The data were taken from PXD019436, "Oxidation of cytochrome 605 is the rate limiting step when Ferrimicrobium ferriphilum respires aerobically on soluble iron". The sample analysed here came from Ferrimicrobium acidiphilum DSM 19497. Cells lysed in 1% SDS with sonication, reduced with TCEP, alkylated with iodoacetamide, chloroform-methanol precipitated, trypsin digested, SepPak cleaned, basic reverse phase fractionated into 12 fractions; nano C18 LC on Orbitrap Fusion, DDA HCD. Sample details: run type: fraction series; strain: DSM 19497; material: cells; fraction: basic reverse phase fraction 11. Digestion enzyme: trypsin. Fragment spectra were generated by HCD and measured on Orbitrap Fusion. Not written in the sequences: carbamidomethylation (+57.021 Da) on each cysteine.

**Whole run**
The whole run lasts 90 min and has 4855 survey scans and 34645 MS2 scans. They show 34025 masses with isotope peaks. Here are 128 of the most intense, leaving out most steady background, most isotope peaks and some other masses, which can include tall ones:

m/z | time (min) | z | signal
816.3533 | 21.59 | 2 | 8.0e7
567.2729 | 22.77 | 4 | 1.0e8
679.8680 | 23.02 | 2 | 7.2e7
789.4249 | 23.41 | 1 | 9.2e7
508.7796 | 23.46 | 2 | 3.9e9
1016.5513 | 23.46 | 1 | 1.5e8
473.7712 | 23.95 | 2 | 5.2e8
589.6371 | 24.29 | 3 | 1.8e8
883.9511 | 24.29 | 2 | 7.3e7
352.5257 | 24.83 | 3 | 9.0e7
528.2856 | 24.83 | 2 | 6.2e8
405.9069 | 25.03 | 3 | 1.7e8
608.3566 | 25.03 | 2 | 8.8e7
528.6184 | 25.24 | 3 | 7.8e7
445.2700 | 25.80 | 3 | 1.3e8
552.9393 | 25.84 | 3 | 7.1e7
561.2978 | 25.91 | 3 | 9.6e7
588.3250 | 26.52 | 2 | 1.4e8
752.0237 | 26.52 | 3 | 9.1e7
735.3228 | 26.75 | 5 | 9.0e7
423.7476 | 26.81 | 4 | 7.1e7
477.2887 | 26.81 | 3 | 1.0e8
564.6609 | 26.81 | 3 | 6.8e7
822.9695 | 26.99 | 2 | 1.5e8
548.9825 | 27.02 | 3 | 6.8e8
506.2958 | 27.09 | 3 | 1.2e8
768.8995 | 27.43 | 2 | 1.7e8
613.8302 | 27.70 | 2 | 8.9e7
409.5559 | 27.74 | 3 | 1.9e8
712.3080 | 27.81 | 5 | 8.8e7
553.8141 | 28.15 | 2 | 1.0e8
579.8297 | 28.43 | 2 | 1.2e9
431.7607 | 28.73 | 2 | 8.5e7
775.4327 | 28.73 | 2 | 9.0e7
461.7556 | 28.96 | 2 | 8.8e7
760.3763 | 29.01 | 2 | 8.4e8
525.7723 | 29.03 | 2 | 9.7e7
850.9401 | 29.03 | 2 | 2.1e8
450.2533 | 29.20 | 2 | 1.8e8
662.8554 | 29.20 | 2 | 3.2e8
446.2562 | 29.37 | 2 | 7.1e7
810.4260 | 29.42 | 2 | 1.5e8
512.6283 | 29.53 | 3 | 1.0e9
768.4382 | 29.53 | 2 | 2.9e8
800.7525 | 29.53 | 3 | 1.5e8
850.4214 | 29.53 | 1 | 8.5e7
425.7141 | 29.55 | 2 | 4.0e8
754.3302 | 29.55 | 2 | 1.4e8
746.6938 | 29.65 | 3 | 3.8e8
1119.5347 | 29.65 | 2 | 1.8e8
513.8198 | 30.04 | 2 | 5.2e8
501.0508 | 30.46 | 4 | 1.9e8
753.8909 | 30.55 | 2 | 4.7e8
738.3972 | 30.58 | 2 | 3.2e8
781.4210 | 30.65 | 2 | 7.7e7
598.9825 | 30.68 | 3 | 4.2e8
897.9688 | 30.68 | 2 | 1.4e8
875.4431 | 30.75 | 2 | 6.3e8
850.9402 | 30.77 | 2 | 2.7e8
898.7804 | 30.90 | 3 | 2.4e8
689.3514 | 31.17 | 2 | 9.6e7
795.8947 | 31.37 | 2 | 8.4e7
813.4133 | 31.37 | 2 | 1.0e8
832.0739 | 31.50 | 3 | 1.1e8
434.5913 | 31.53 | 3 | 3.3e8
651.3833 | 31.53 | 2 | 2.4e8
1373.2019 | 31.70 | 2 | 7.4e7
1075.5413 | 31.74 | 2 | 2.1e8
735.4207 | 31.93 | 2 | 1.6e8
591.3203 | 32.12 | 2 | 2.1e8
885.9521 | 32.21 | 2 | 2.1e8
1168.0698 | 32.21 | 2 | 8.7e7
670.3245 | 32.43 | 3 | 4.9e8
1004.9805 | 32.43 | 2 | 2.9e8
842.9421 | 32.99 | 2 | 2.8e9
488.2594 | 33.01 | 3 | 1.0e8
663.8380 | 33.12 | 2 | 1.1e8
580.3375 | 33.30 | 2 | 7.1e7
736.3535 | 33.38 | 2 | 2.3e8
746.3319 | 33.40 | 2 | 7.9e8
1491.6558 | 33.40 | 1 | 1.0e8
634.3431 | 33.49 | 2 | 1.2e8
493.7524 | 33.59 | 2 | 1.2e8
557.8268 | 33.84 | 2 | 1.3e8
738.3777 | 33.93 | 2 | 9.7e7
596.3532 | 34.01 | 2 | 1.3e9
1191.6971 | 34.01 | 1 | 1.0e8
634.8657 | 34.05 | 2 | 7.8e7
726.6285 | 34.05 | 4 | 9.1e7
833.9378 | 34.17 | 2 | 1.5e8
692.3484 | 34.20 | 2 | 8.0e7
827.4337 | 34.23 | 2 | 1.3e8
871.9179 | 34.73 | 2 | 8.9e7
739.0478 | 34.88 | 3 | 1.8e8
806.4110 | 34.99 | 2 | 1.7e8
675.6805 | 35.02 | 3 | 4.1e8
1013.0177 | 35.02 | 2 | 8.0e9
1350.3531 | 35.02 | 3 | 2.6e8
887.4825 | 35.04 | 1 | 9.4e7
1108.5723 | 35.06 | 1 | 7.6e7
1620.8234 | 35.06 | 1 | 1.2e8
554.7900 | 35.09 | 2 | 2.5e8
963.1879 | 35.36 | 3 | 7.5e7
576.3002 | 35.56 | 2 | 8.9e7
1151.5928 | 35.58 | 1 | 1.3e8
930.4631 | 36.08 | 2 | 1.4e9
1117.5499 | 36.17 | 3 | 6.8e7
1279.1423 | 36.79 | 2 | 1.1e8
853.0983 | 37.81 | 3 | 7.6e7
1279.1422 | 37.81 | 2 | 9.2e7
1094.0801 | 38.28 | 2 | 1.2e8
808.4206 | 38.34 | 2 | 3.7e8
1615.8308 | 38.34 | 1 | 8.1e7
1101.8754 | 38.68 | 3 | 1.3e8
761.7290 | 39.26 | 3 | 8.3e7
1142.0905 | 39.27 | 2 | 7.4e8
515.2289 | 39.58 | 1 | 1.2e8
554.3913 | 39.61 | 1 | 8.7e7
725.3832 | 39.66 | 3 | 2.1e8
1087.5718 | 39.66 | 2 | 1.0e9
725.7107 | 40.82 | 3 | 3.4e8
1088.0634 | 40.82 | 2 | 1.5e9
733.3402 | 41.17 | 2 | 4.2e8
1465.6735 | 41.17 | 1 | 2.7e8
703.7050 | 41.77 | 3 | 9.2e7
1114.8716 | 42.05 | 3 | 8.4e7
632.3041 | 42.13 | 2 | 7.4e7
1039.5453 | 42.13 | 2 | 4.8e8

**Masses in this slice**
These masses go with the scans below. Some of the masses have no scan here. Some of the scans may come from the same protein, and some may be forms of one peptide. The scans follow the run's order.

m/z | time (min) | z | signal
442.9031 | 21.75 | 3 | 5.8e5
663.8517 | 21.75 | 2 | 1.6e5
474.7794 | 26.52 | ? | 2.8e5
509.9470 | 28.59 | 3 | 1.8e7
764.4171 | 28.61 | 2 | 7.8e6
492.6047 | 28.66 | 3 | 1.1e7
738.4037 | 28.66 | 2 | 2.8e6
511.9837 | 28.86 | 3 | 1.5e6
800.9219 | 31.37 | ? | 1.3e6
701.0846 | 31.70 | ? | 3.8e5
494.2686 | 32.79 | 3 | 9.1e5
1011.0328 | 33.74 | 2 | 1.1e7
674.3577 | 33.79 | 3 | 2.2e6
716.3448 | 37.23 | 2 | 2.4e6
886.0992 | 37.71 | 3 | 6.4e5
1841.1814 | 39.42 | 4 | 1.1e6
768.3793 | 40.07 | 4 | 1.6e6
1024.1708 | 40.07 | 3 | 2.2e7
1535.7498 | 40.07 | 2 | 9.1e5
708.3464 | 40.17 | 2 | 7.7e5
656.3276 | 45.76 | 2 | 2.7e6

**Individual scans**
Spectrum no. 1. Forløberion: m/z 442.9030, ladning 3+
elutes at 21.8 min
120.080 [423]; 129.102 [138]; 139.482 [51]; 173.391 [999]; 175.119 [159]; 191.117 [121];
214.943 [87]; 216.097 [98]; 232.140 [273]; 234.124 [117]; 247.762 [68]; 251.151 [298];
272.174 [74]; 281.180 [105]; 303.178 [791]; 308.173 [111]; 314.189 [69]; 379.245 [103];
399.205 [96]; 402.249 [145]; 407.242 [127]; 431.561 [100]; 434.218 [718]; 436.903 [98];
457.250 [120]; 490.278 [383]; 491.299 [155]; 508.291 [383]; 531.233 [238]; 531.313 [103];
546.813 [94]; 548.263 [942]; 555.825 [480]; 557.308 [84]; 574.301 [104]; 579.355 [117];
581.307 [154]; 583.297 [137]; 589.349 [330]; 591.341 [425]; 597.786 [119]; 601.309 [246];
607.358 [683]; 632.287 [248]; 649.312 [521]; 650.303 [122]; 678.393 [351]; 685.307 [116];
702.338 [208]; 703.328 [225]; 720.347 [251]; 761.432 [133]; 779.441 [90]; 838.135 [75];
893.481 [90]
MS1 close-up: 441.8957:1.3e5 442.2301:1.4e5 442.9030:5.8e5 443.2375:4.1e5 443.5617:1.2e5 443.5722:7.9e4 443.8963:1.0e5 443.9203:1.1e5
Matched peaks: {"y1 +R": 175.12, "y2 +G": 232.14, "y3 +A": 303.18, "y4 +M": 434.22, "y5 +N": 548.26, "y6 +T": 649.31, "y7 +A": 720.35, "b2 +LH": 251.15, "b3 +G": 308.17, "b4 +V": 407.24, "b5 +T": 508.29, "b6 +V": 607.36, "b7 +A": 678.39, "b8 +T": 779.44, "b9 +N": 893.48, "y5-NH3": 531.23, "y6-NH3": 632.29, "y7-H2O": 702.34, "y7-NH3": 703.33, "b5-H2O": 490.28, "b6-H2O": 589.35, "b8-H2O": 761.43, "a4": 379.25, "prec-H2O^3": 436.90, "int(TN)": 216.10}
Match: LHGVTVATNMAGR (99%)

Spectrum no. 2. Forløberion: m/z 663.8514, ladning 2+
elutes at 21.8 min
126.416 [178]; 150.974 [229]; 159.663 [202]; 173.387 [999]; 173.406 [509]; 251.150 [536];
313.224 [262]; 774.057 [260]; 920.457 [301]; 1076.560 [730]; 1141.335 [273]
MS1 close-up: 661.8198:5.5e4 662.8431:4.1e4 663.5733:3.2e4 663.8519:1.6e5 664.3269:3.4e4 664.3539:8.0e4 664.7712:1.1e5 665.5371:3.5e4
Matched peaks: {"y9": 920.46, "y11 +GV": 1076.56, "b2 +LH": 251.15}
Match: LHGVTVATNMAGR (60%)

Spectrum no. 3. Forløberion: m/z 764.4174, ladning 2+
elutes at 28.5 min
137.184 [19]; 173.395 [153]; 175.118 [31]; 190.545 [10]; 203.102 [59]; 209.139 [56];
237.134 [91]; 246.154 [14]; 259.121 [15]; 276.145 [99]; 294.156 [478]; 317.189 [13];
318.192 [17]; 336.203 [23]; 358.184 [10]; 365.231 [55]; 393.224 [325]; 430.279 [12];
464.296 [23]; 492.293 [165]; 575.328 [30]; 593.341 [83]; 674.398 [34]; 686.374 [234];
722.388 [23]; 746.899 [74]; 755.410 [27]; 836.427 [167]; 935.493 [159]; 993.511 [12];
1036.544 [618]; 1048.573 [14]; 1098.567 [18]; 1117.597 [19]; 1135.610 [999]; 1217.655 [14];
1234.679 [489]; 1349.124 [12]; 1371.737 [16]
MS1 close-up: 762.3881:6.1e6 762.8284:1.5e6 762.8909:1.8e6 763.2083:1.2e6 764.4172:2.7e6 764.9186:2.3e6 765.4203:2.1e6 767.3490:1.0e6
Matched peaks: {"y1 +R": 175.12, "y2 +A": 246.15, "y3 +A": 317.19, "y4 +L": 430.28, "y6 +EY": 722.39, "y7 +N": 836.43, "y9 +TV": 1036.54, "y10 +V": 1135.61, "y11 +V": 1234.68, "y12 +H": 1371.74, "y12^2": 686.37, "b3 +GVH": 294.16, "b4 +V": 393.22, "b5 +V": 492.29, "b6 +T": 593.34, "b9 +VNE": 935.49, "b10 +Y": 1098.57, "y10-H2O": 1117.60, "y11-NH3": 1217.66, "b3-H2O": 276.15, "b6-H2O": 575.33, "b7-H2O": 674.40, "a4": 365.23, "a5": 464.30, "prec-H2O^2": 755.41, "int(VH-CO)": 209.14, "int(VH)": 237.13, "int(VHV)": 336.20}
Match: GVHVVTVNEYLAAR (99%)

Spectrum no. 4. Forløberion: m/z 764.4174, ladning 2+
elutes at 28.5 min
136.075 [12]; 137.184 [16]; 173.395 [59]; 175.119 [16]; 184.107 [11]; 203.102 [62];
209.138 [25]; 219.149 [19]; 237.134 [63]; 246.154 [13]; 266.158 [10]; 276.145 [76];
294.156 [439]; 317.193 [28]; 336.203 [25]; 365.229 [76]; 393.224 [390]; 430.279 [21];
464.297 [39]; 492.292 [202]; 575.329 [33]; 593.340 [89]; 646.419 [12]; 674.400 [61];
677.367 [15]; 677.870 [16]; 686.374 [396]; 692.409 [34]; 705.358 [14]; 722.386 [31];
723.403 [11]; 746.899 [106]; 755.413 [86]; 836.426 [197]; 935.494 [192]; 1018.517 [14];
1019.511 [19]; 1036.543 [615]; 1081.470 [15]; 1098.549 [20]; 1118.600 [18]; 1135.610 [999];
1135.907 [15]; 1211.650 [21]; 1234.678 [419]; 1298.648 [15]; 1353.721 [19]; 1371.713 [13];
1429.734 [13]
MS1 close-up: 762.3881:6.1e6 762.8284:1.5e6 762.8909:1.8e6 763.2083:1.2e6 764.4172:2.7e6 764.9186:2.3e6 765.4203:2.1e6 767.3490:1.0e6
The same precursor as scan 3 and at about the same time. The peaks in common include that scan's y3, y4, y6, y7, y9, y10, y11 and y12^2.
Matched peaks: {"y1 +R": 175.12, "y2 +A": 246.15, "y3 +A": 317.19, "y4 +L": 430.28, "y6 +EY": 722.39, "y7 +N": 836.43, "y9 +TV": 1036.54, "y10 +V": 1135.61, "y11 +V": 1234.68, "y12^2 +H": 686.37, "b3 +GVH": 294.16, "b4 +V": 393.22, "b5 +V": 492.29, "b6 +T": 593.34, "b7 +V": 692.41, "b9 +NE": 935.49, "b10 +Y": 1098.55, "b11 +L": 1211.65, "b13 +AA": 1353.72, "b13^2": 677.37, "y6-NH3": 705.36, "y9-NH3": 1019.51, "b3-H2O": 276.15, "b6-H2O": 575.33, "b7-H2O": 674.40, "a3": 266.16, "a4": 365.23, "a5": 464.30, "prec-H2O^2": 755.41, "int(VH-CO)": 209.14, "int(VH)": 237.13, "int(VHV)": 336.20, "imm(Y)": 136.08, "b13^2 13C": 677.87}
Match: GVHVVTVNEYLAAR (99%)

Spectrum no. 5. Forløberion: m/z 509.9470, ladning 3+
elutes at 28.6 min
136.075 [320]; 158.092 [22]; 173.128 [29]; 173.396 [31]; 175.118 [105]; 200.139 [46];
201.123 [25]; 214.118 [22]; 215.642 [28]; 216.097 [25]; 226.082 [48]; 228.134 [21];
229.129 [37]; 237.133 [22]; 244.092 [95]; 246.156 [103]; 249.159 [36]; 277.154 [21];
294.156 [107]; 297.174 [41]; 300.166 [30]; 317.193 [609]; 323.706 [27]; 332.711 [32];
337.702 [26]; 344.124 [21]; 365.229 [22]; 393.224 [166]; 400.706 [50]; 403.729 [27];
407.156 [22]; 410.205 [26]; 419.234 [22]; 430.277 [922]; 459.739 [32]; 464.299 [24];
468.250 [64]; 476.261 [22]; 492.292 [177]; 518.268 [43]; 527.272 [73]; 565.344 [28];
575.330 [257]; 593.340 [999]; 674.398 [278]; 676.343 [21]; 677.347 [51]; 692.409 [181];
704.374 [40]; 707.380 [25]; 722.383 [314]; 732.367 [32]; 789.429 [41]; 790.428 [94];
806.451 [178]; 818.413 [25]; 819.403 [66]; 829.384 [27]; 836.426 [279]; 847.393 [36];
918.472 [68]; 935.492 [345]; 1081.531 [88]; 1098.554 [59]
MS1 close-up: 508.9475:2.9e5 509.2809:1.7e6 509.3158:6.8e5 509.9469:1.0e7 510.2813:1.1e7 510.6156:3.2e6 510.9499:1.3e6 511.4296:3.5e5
The same neutral mass as scan 3, at another charge and at about the same time. Shared peaks include that scan's b9, b10, y1, y2, y3, y4, y6 and y7.
Matched peaks: {"y1 +R": 175.12, "y2 +A": 246.16, "y3 +A": 317.19, "y4 +L": 430.28, "y4^2": 215.64, "y6 +EY": 722.38, "y7 +N": 836.43, "b3 +GVH": 294.16, "b4 +V": 393.22, "b5 +V": 492.29, "b6 +T": 593.34, "b6^2": 297.17, "b7 +V": 692.41, "b8 +N": 806.45, "b8^2": 403.73, "b9 +E": 935.49, "b9^2": 468.25, "b10 +Y": 1098.55, "y1-NH3": 158.09, "y2-NH3": 229.13, "y3-NH3": 300.17, "y6-H2O": 704.37, "y7-H2O": 818.41, "y7-NH3": 819.40, "y7-NH3^2": 410.21, "b6-H2O": 575.33, "b7-H2O": 674.40, "b7-H2O^2": 337.70, "b8-NH3": 789.43, "b9-NH3": 918.47, "b9-NH3^2": 459.74, "b10-NH3": 1081.53, "a4": 365.23, "a5": 464.30, "a6": 565.34, "int(VT-CO)": 173.13, "int(VT)": 201.12, "int(VN)": 214.12, "int(NE-CO)": 216.10, "int(NE-H2O)": 226.08, "int(VH)": 237.13, "int(NE)": 244.09, "int(YL-CO)": 249.16, "int(YL)": 277.15, "int(NEY)": 407.16, "imm(Y)": 136.08}
Match: GVHVVTVNEYLAAR (99%)

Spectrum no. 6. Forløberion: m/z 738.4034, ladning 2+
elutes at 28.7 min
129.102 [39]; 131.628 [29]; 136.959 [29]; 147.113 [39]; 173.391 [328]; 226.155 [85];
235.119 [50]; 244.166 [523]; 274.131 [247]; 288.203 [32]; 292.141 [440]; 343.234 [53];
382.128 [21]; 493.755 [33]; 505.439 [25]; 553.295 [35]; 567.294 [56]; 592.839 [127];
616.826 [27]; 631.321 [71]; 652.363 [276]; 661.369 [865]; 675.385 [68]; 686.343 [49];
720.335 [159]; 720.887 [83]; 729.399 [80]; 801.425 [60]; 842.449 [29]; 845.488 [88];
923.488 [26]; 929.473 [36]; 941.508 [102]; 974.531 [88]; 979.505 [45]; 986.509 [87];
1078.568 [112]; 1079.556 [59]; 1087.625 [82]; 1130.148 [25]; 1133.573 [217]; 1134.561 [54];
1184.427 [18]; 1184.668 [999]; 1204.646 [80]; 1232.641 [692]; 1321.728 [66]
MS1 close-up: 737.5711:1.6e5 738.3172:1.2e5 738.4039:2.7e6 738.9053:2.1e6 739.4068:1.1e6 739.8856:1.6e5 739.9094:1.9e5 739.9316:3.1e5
Matched peaks: {"y1 +K": 147.11, "y2 +P": 244.17, "y3 +V": 343.23, "y7": 675.39, "y9 +GI": 845.49, "y10 +Q[Deamidated]": 974.53, "y11 +I": 1087.63, "y12 +P": 1184.67, "y12^2": 592.84, "y13 +H": 1321.73, "y13^2": 661.37, "b3 +GPH": 292.14, "b6 +PIQ[Deamidated]": 631.32, "b8 +GI": 801.43, "b11 +GAG": 986.51, "b11^2": 493.76, "b12 +F": 1133.57, "b12^2": 567.29, "b13 +V": 1232.64, "b13^2": 616.83, "y1-H2O": 129.10, "y2-H2O": 226.16, "b3-H2O": 274.13, "a13": 1204.65, "prec-H2O^2": 729.40, "int(PH)": 235.12}
Match: GPHPIQ[Deamidated]GIGAGFVPK (99%)

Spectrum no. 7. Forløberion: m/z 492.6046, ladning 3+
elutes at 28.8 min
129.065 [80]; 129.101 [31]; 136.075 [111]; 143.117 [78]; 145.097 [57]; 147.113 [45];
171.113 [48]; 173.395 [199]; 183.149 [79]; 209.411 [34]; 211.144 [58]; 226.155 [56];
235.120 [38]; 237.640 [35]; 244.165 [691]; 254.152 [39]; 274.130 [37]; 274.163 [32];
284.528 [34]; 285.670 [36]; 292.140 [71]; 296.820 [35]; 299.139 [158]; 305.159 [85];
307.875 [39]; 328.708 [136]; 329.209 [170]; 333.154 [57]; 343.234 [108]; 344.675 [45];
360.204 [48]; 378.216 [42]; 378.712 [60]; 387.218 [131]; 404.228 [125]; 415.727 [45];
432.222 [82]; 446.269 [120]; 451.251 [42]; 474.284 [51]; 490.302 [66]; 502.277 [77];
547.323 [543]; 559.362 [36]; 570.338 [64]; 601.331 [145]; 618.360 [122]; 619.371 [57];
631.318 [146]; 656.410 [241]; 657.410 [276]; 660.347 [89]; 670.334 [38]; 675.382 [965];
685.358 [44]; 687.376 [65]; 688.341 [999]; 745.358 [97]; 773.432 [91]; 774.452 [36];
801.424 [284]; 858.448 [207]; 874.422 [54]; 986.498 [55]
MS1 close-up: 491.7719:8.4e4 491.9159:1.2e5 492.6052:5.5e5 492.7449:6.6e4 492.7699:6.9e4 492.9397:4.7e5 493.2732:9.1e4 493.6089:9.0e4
Same neutral mass as scan 6, in a different charge state and at about the same time. Shared peaks include that scan's b3, b6, b8, b11, y1, y2, y3 and y7.
Matched peaks: {"y1 +K": 147.11, "y2 +P": 244.17, "y3 +V": 343.23, "y4 +F": 490.30, "y5 +G": 547.32, "y5^2": 274.16, "y6 +A": 618.36, "y7 +G": 675.38, "b3 +GPH": 292.14, "b5 +PI": 502.28, "b6 +Q[Deamidated]": 631.32, "b7 +G": 688.34, "b7^2": 344.68, "b8 +I": 801.42, "b9 +G": 858.45, "b11 +AG": 986.50, "y1-H2O": 129.10, "y2-H2O": 226.16, "y6-NH3": 601.33, "b3-H2O": 274.13, "b7-H2O": 670.33, "a5": 474.28, "a7": 660.35, "a8": 773.43, "int(GA)": 129.07, "int(GI-CO)": 143.12, "int(GI)": 171.11, "int(PI-CO)": 183.15, "int(PI)": 211.14, "int(PH)": 235.12, "int(GAGF)": 333.15}
Match: GPHPIQ[Deamidated]GIGAGFVPK (99%)

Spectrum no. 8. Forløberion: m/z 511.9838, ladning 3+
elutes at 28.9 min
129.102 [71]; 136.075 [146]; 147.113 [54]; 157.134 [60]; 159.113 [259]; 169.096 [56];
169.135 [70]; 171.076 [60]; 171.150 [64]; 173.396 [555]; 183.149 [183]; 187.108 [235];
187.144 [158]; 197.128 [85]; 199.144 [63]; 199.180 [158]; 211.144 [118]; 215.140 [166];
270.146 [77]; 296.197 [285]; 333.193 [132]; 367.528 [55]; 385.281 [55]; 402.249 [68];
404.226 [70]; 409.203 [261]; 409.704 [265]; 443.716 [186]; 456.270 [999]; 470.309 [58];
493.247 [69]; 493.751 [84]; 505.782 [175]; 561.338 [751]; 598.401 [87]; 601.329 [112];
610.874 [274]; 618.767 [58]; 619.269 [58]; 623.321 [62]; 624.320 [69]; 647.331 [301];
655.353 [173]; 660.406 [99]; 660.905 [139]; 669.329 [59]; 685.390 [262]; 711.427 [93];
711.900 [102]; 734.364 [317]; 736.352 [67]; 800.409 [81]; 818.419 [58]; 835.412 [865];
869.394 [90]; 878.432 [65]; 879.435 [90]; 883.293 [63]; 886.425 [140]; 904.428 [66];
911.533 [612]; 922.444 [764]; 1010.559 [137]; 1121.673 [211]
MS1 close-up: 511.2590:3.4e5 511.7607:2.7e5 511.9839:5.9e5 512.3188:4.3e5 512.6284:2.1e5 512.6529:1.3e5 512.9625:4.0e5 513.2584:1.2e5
Matched peaks: {"y4": 470.31, "y5 +K": 598.40, "y8 +PTN[Deamidated]": 911.53, "y8^2": 456.27, "y10 +PI": 1121.67, "y10^2": 561.34, "y11^2 +V": 610.87, "y12^2 +V": 660.41, "b2 +LT": 215.14, "b2-H2O": 197.13, "b3-H2O": 296.20, "a2": 187.14, "y12^2 13C": 660.91}
Match: LTVVPIPTN[Deamidated]KPVVR (85%)

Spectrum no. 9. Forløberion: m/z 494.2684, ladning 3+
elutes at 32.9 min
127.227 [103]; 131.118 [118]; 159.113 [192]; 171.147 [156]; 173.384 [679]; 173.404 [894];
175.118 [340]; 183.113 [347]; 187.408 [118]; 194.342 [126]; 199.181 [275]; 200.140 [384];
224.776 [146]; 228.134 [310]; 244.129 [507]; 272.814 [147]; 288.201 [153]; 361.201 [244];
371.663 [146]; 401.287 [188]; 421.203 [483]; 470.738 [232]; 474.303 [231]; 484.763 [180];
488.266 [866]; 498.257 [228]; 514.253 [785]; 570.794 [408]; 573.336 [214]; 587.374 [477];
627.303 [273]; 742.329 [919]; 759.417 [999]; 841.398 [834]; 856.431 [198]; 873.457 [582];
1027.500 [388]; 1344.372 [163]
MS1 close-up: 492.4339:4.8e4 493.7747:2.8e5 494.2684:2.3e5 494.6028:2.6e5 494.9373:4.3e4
Matched peaks: {"y1 +R": 175.12, "y2 +W": 361.20, "y3 +H": 498.26, "y4 +Q[Deamidated]": 627.30, "y5 +D": 742.33, "y5^2": 371.66, "y6 +V": 841.40, "y6^2": 421.20, "y7^2 +V": 470.74, "y8 +S": 1027.50, "y8^2": 514.25, "y9^2 +L": 570.79, "b2 +QV": 228.13, "a2": 200.14, "prec-H2O^3": 488.27}
Match: QVLLSVVDQ[Deamidated]HWR (99%)

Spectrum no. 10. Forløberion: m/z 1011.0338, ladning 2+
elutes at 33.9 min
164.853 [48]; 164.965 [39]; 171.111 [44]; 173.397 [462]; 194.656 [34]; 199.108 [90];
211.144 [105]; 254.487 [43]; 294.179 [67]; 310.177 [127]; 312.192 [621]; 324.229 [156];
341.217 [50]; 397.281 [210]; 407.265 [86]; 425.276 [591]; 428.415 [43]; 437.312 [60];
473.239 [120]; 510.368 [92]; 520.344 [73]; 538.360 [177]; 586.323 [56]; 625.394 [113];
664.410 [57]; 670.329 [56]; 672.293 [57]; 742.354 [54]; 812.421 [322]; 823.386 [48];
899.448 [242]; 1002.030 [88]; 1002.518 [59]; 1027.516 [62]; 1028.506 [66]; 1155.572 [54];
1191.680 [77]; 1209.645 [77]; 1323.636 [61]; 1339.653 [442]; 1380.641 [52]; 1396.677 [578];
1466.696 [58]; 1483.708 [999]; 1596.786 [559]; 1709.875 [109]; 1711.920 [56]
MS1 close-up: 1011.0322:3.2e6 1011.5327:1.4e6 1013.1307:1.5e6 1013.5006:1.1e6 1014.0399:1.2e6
Matched peaks: {"y2 +YK": 310.18, "y3 +Y": 473.24, "y4 +L": 586.32, "y6 +PE": 812.42, "y7 +S": 899.45, "y8 +Q": 1027.52, "y9 +Q": 1155.57, "y11 +PS": 1339.65, "y11^2": 670.33, "y12 +G": 1396.68, "y13 +S": 1483.71, "y13^2": 742.35, "y14 +I": 1596.79, "y15 +I": 1709.88, "b2 +TP": 199.11, "b3 +L": 312.19, "b4 +I": 425.28, "b5 +I": 538.36, "b6 +S": 625.39, "b12": 1209.65, "b3-H2O": 294.18, "b4-H2O": 407.27, "b5-H2O": 520.34, "b7-H2O": 664.41, "a2": 171.11, "a4": 397.28, "a5": 510.37, "prec-H2O^2": 1002.03, "prec-NH3^2": 1002.52, "int(PL)": 211.14, "int(PLI)": 324.23, "int(PLII)": 437.31}
Match: TPLIISGPSQQSPELYYK (99%)

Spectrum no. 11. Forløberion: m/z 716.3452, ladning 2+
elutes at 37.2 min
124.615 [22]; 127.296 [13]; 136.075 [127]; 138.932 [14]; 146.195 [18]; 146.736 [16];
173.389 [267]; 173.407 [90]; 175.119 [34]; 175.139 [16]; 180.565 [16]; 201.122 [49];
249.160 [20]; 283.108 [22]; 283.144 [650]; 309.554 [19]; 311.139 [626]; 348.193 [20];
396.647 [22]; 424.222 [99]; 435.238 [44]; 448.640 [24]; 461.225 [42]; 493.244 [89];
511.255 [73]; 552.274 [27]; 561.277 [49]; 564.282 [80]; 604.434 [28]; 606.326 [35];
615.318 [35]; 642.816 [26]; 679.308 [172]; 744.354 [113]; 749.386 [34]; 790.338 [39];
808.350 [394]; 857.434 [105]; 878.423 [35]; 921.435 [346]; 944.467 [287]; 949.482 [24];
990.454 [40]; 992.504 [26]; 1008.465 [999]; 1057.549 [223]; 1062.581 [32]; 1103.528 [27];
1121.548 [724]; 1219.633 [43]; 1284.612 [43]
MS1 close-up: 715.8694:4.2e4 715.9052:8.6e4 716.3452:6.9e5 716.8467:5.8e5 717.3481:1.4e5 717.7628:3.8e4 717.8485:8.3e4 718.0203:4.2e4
Matched peaks: {"y1 +R": 175.12, "y3 +LM[Oxidation]": 435.24, "y4 +E": 564.28, "y5 +D": 679.31, "y6 +E": 808.35, "y7 +L": 921.44, "y7^2": 461.23, "y8 +S": 1008.47, "y9 +L": 1121.55, "y9^2": 561.28, "y10 +Y": 1284.61, "y10^2": 642.82, "b2 +FY": 311.14, "b3 +L": 424.22, "b4 +S": 511.26, "y6-CH4SO": 744.35, "y6-H2O": 790.34, "y7-CH4SO": 857.43, "y8-CH4SO": 944.47, "y8-H2O": 990.45, "y9-CH4SO": 1057.55, "y9-H2O^2": 552.27, "b4-H2O": 493.24, "b5-H2O": 606.33, "a2": 283.14, "int(LS)": 201.12, "imm(Y)": 136.08}
Match: FYLSLEDELM[Oxidation]R (99%)

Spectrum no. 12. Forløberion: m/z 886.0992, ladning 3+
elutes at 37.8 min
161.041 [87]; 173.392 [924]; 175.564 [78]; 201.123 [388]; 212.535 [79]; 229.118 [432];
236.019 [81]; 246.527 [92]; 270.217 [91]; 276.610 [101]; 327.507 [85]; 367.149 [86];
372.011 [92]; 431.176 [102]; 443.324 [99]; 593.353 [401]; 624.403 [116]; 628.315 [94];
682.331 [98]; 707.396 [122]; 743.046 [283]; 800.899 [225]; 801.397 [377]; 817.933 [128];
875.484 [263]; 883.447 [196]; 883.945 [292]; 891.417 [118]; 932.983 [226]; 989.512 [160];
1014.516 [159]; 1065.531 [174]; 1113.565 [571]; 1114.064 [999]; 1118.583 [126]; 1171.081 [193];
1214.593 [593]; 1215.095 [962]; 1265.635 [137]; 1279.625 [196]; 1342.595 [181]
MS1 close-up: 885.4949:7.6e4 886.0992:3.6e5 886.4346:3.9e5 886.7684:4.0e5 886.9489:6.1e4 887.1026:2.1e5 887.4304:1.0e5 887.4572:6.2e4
Matched peaks: {"y5": 593.35, "y6 +N": 707.40, "y8 +PA": 875.48, "y9 +N": 989.51, "y10 +E": 1118.58, "y11 +F": 1265.64, "y14^2 +LQQ": 817.93, "y15^2 +M": 883.45, "y16^2 +V": 932.98, "y17^2 +Y": 1014.52, "y19^2 +PT": 1113.57, "y20^2 +D": 1171.08, "y21^2 +S": 1214.59, "b2 +VE": 229.12, "b4 +SD": 431.18, "b8": 891.42, "a2": 201.12, "y15^2 13C": 883.95, "y19^2 13C": 1114.06, "y21^2 13C": 1215.10}
Match: VESDPTYVMLQQFENPANPAIHR (99%)

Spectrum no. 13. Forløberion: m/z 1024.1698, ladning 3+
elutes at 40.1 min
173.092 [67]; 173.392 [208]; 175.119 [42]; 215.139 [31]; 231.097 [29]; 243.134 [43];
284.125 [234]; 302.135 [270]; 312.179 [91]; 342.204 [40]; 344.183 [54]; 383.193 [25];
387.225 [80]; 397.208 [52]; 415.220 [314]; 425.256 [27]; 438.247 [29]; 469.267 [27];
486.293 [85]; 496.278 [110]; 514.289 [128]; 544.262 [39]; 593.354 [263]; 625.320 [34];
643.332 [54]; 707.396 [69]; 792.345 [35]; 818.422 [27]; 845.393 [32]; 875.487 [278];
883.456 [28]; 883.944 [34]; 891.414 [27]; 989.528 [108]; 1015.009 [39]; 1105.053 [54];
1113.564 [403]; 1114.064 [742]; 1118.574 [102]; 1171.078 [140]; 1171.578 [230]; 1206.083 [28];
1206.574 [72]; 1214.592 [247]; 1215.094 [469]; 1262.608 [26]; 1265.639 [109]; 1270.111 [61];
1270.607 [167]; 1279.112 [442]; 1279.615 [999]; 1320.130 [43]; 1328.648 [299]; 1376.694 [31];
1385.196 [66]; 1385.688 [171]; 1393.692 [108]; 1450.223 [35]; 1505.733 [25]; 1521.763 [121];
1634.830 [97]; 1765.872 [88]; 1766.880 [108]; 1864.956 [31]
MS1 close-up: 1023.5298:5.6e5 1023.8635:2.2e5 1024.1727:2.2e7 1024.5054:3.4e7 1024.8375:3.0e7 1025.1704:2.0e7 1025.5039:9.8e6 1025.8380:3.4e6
Against scan 12, the neutral mass is about 414.21 Da heavier. The peaks in common include that scan's y6, y8, y9, y10, y11, y19^2, y20^2 and y21^2. Moved by the same mass: scan 12's b2 to 643.33 (b6 here), b4 to 845.39 (b8 here).
Matched peaks: {"y1 +R": 175.12, "y2 +H": 312.18, "y5 +PAI": 593.35, "y6 +N": 707.40, "y8 +PA": 875.49, "y8^2": 438.25, "y9 +N": 989.53, "y10 +E": 1118.57, "y11 +F": 1265.64, "y12 +Q": 1393.69, "y13 +Q": 1521.76, "y14 +L": 1634.83, "y15 +M": 1765.87, "y16 +V": 1864.96, "y19^2 +PTY": 1113.56, "y20^2 +D": 1171.08, "y21^2 +S": 1214.59, "y22^2 +E": 1279.11, "y23^2 +V": 1328.65, "y24^2 +L": 1385.20, "b2 +AT": 173.09, "b3 +E": 302.14, "b4 +L": 415.22, "b5 +V": 514.29, "b6 +E": 643.33, "b8 +SD": 845.39, "y19-NH3^2": 1105.05, "y21-NH3^2": 1206.08, "y22-H2O^2": 1270.11, "y22-NH3^2": 1270.61, "y23-NH3^2": 1320.13, "b3-H2O": 284.13, "b4-H2O": 397.21, "b5-H2O": 496.28, "b6-H2O": 625.32, "a4": 387.23, "a5": 486.29, "int(EL-CO)": 215.14, "int(TE)": 231.10, "int(EL)": 243.13, "int(ELV)": 342.20, "int(TEL)": 344.18, "y19^2 13C": 1114.06, "y20^2 13C": 1171.58, "y21^2 13C": 1215.09, "y22^2 13C": 1279.62, "y24^2 13C": 1385.69, "y15 13C": 1766.88}
Match: ATELVESDPTYVMLQQFENPANPAIHR (99%)

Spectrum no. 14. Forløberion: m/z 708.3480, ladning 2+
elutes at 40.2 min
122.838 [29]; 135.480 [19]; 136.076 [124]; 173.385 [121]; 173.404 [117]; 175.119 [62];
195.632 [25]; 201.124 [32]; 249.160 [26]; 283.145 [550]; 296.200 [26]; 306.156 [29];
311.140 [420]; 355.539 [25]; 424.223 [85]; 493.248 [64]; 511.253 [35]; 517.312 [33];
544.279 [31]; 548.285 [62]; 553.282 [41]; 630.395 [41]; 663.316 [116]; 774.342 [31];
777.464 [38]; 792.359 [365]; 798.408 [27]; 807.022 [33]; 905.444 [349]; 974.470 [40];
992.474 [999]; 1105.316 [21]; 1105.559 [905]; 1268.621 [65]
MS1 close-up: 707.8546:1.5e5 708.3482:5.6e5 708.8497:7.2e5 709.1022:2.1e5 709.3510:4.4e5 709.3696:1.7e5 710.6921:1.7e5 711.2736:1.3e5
Compared with scan 11, the neutral mass is about 15.99 Da lighter. Shared peaks include scan 11's b2, b3, b4 and y1. Shifted by that mass: that scan's y4 to 548.29, y5 to 663.32, y6 to 792.36, y7 to 905.44, y8 to 992.47.
Matched peaks: {"y1 +R": 175.12, "y2 +M": 306.16, "y4 +EL": 548.29, "y5 +D": 663.32, "y6 +E": 792.36, "y7 +L": 905.44, "y8 +S": 992.47, "y9 +L": 1105.56, "y9^2": 553.28, "y10 +Y": 1268.62, "b2 +FY": 311.14, "b3 +L": 424.22, "b4 +S": 511.25, "y6-H2O": 774.34, "y8-H2O": 974.47, "y9-H2O^2": 544.28, "b4-H2O": 493.25, "a2": 283.15, "int(LS)": 201.12, "imm(Y)": 136.08}
Match: FYLSLEDELMR (99%)

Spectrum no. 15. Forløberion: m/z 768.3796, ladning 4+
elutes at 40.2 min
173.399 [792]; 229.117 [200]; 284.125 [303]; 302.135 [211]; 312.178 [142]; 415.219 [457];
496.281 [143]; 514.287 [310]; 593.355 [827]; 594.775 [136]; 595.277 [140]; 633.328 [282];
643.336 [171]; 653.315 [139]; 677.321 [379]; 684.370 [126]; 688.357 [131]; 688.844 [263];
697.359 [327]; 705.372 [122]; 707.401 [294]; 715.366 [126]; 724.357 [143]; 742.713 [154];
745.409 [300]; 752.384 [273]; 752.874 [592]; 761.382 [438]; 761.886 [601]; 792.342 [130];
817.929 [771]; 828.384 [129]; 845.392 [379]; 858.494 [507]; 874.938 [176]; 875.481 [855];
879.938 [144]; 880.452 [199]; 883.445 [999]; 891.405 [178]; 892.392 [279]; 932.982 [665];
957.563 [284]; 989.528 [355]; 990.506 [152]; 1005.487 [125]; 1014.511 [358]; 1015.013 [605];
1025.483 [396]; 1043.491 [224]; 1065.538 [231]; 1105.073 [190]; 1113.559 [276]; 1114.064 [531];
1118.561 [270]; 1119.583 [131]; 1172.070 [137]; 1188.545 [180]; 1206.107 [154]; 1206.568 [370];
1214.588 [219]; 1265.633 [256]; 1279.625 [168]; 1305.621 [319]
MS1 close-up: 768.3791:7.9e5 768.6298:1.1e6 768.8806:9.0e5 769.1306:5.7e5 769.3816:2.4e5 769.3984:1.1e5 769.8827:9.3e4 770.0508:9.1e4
Same neutral mass as scan 13, at another charge and at about the same time. The peaks in common include scan 13's y5, y6, y8, y9, y10, y11, y19^2 and y21^2.
Matched peaks: {"y2 +HR": 312.18, "y5 +PAI": 593.36, "y6 +N": 707.40, "y8 +PA": 875.48, "y9 +N": 989.53, "y10 +E": 1118.56, "y11 +F": 1265.63, "y11^2": 633.33, "y12^2 +Q": 697.36, "y13^2 +Q": 761.38, "y14^2 +L": 817.93, "y15^2 +M": 883.45, "y16^2 +V": 932.98, "y17^2 +Y": 1014.51, "y19^2 +PT": 1113.56, "y19^3": 742.71, "y21^2 +SD": 1214.59, "b3 +ATE": 302.14, "b4 +L": 415.22, "b5 +V": 514.29, "b6 +E": 643.34, "b8 +SD": 845.39, "b10 +PT": 1043.49, "b11 +Y": 1206.57, "b12 +V": 1305.62, "y12-H2O^2": 688.36, "y12-NH3^2": 688.84, "y13-H2O^2": 752.38, "y13-NH3^2": 752.87, "y15-NH3^2": 874.94, "b3-H2O": 284.13, "b5-H2O": 496.28, "b10-H2O": 1025.48, "b11-H2O": 1188.55, "int(VE)": 229.12, "y13^2 13C": 761.89, "y17^2 13C": 1015.01, "y19^2 13C": 1114.06}
Match: ATELVESDPTYVMLQQFENPANPAIHR (99%)

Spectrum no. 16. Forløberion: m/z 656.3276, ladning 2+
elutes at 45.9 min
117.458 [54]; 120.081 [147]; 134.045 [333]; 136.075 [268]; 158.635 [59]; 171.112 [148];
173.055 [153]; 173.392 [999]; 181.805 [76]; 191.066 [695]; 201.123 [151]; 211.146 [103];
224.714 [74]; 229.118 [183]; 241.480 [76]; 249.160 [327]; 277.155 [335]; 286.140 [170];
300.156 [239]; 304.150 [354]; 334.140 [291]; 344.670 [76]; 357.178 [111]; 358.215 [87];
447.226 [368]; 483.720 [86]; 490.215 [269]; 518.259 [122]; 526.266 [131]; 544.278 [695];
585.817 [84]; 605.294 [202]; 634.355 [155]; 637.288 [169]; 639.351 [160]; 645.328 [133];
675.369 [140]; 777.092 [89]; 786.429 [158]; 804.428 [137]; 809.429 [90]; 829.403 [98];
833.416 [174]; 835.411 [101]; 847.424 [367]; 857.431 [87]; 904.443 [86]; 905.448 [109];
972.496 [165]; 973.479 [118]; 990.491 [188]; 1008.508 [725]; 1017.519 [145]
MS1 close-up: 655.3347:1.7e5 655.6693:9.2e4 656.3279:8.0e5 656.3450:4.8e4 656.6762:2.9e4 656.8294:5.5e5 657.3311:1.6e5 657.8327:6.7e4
Matched peaks: {"y1 +D": 134.05, "y2 +G": 191.07, "y3 +L": 304.15, "y5 +AD": 490.22, "y6 +F": 637.29, "y8 +PL": 847.42, "b2 +YL": 277.16, "b6": 675.37, "b9 +FAD": 1008.51, "y2-H2O": 173.06, "y3-H2O": 286.14, "y8-H2O": 829.40, "b4-H2O": 447.23, "b5-H2O": 544.28, "b7-H2O": 804.43, "b9-H2O": 990.49, "a2": 249.16, "int(LG)": 171.11, "int(LS)": 201.12, "int(PL)": 211.15, "int(DL)": 229.12, "int(ADL)": 300.16, "int(FAD)": 334.14, "int(ADLG)": 357.18, "int(PLF)": 358.22, "imm(F)": 120.08, "imm(Y)": 136.08}
Match: YLSTPLFADLGD (99%)

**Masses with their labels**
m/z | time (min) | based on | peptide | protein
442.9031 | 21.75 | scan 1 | LHGVTVATNMAGR | secA
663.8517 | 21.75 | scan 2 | LHGVTVATNMAGR (uncertain) | secA, if the peptide is right
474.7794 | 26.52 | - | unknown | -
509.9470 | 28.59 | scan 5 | GVHVVTVNEYLAAR | secA
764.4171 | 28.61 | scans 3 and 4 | GVHVVTVNEYLAAR | secA
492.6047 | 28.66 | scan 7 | GPHPIQ[Deamidated]GIGAGFVPK | cysK1
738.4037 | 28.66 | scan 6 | GPHPIQ[Deamidated]GIGAGFVPK | cysK1
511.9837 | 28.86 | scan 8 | LTVVPIPTN[Deamidated]KPVVR | secA
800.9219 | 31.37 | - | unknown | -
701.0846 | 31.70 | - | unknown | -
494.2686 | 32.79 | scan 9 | QVLLSVVDQ[Deamidated]HWR | secA
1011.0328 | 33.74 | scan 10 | TPLIISGPSQQSPELYYK | secA
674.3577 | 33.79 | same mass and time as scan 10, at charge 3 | TPLIISGPSQQSPELYYK | secA
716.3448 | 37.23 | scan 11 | FYLSLEDELM[Oxidation]R | secA
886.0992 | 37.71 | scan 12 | VESDPTYVMLQQFENPANPAIHR | cysK1
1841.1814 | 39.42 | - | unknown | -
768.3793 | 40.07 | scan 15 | ATELVESDPTYVMLQQFENPANPAIHR | cysK1
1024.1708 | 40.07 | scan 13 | ATELVESDPTYVMLQQFENPANPAIHR | cysK1
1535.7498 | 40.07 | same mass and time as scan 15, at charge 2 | ATELVESDPTYVMLQQFENPANPAIHR | cysK1
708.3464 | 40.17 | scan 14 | FYLSLEDELMR | secA
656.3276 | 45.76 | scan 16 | YLSTPLFADLGD | cysK1

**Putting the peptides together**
- Scans 1, 3, 4, 5, 8, 9, 10, 11 and 14: 6 peptides of Protein translocase subunit SecA (secA, A0A0D8FVV7). These scans cover residues 123-136, 220-237, 388-401, 478-490, 580-590 and 762-773 of its 912 residues. Scan 2 may belong here too.
- Scans 6, 7, 12, 13, 15 and 16: 4 peptides of Cysteine synthase (cysK1, A0A0D8FRU4). These scans cover residues 129-155, 216-230 and 299-310 of its 310 residues.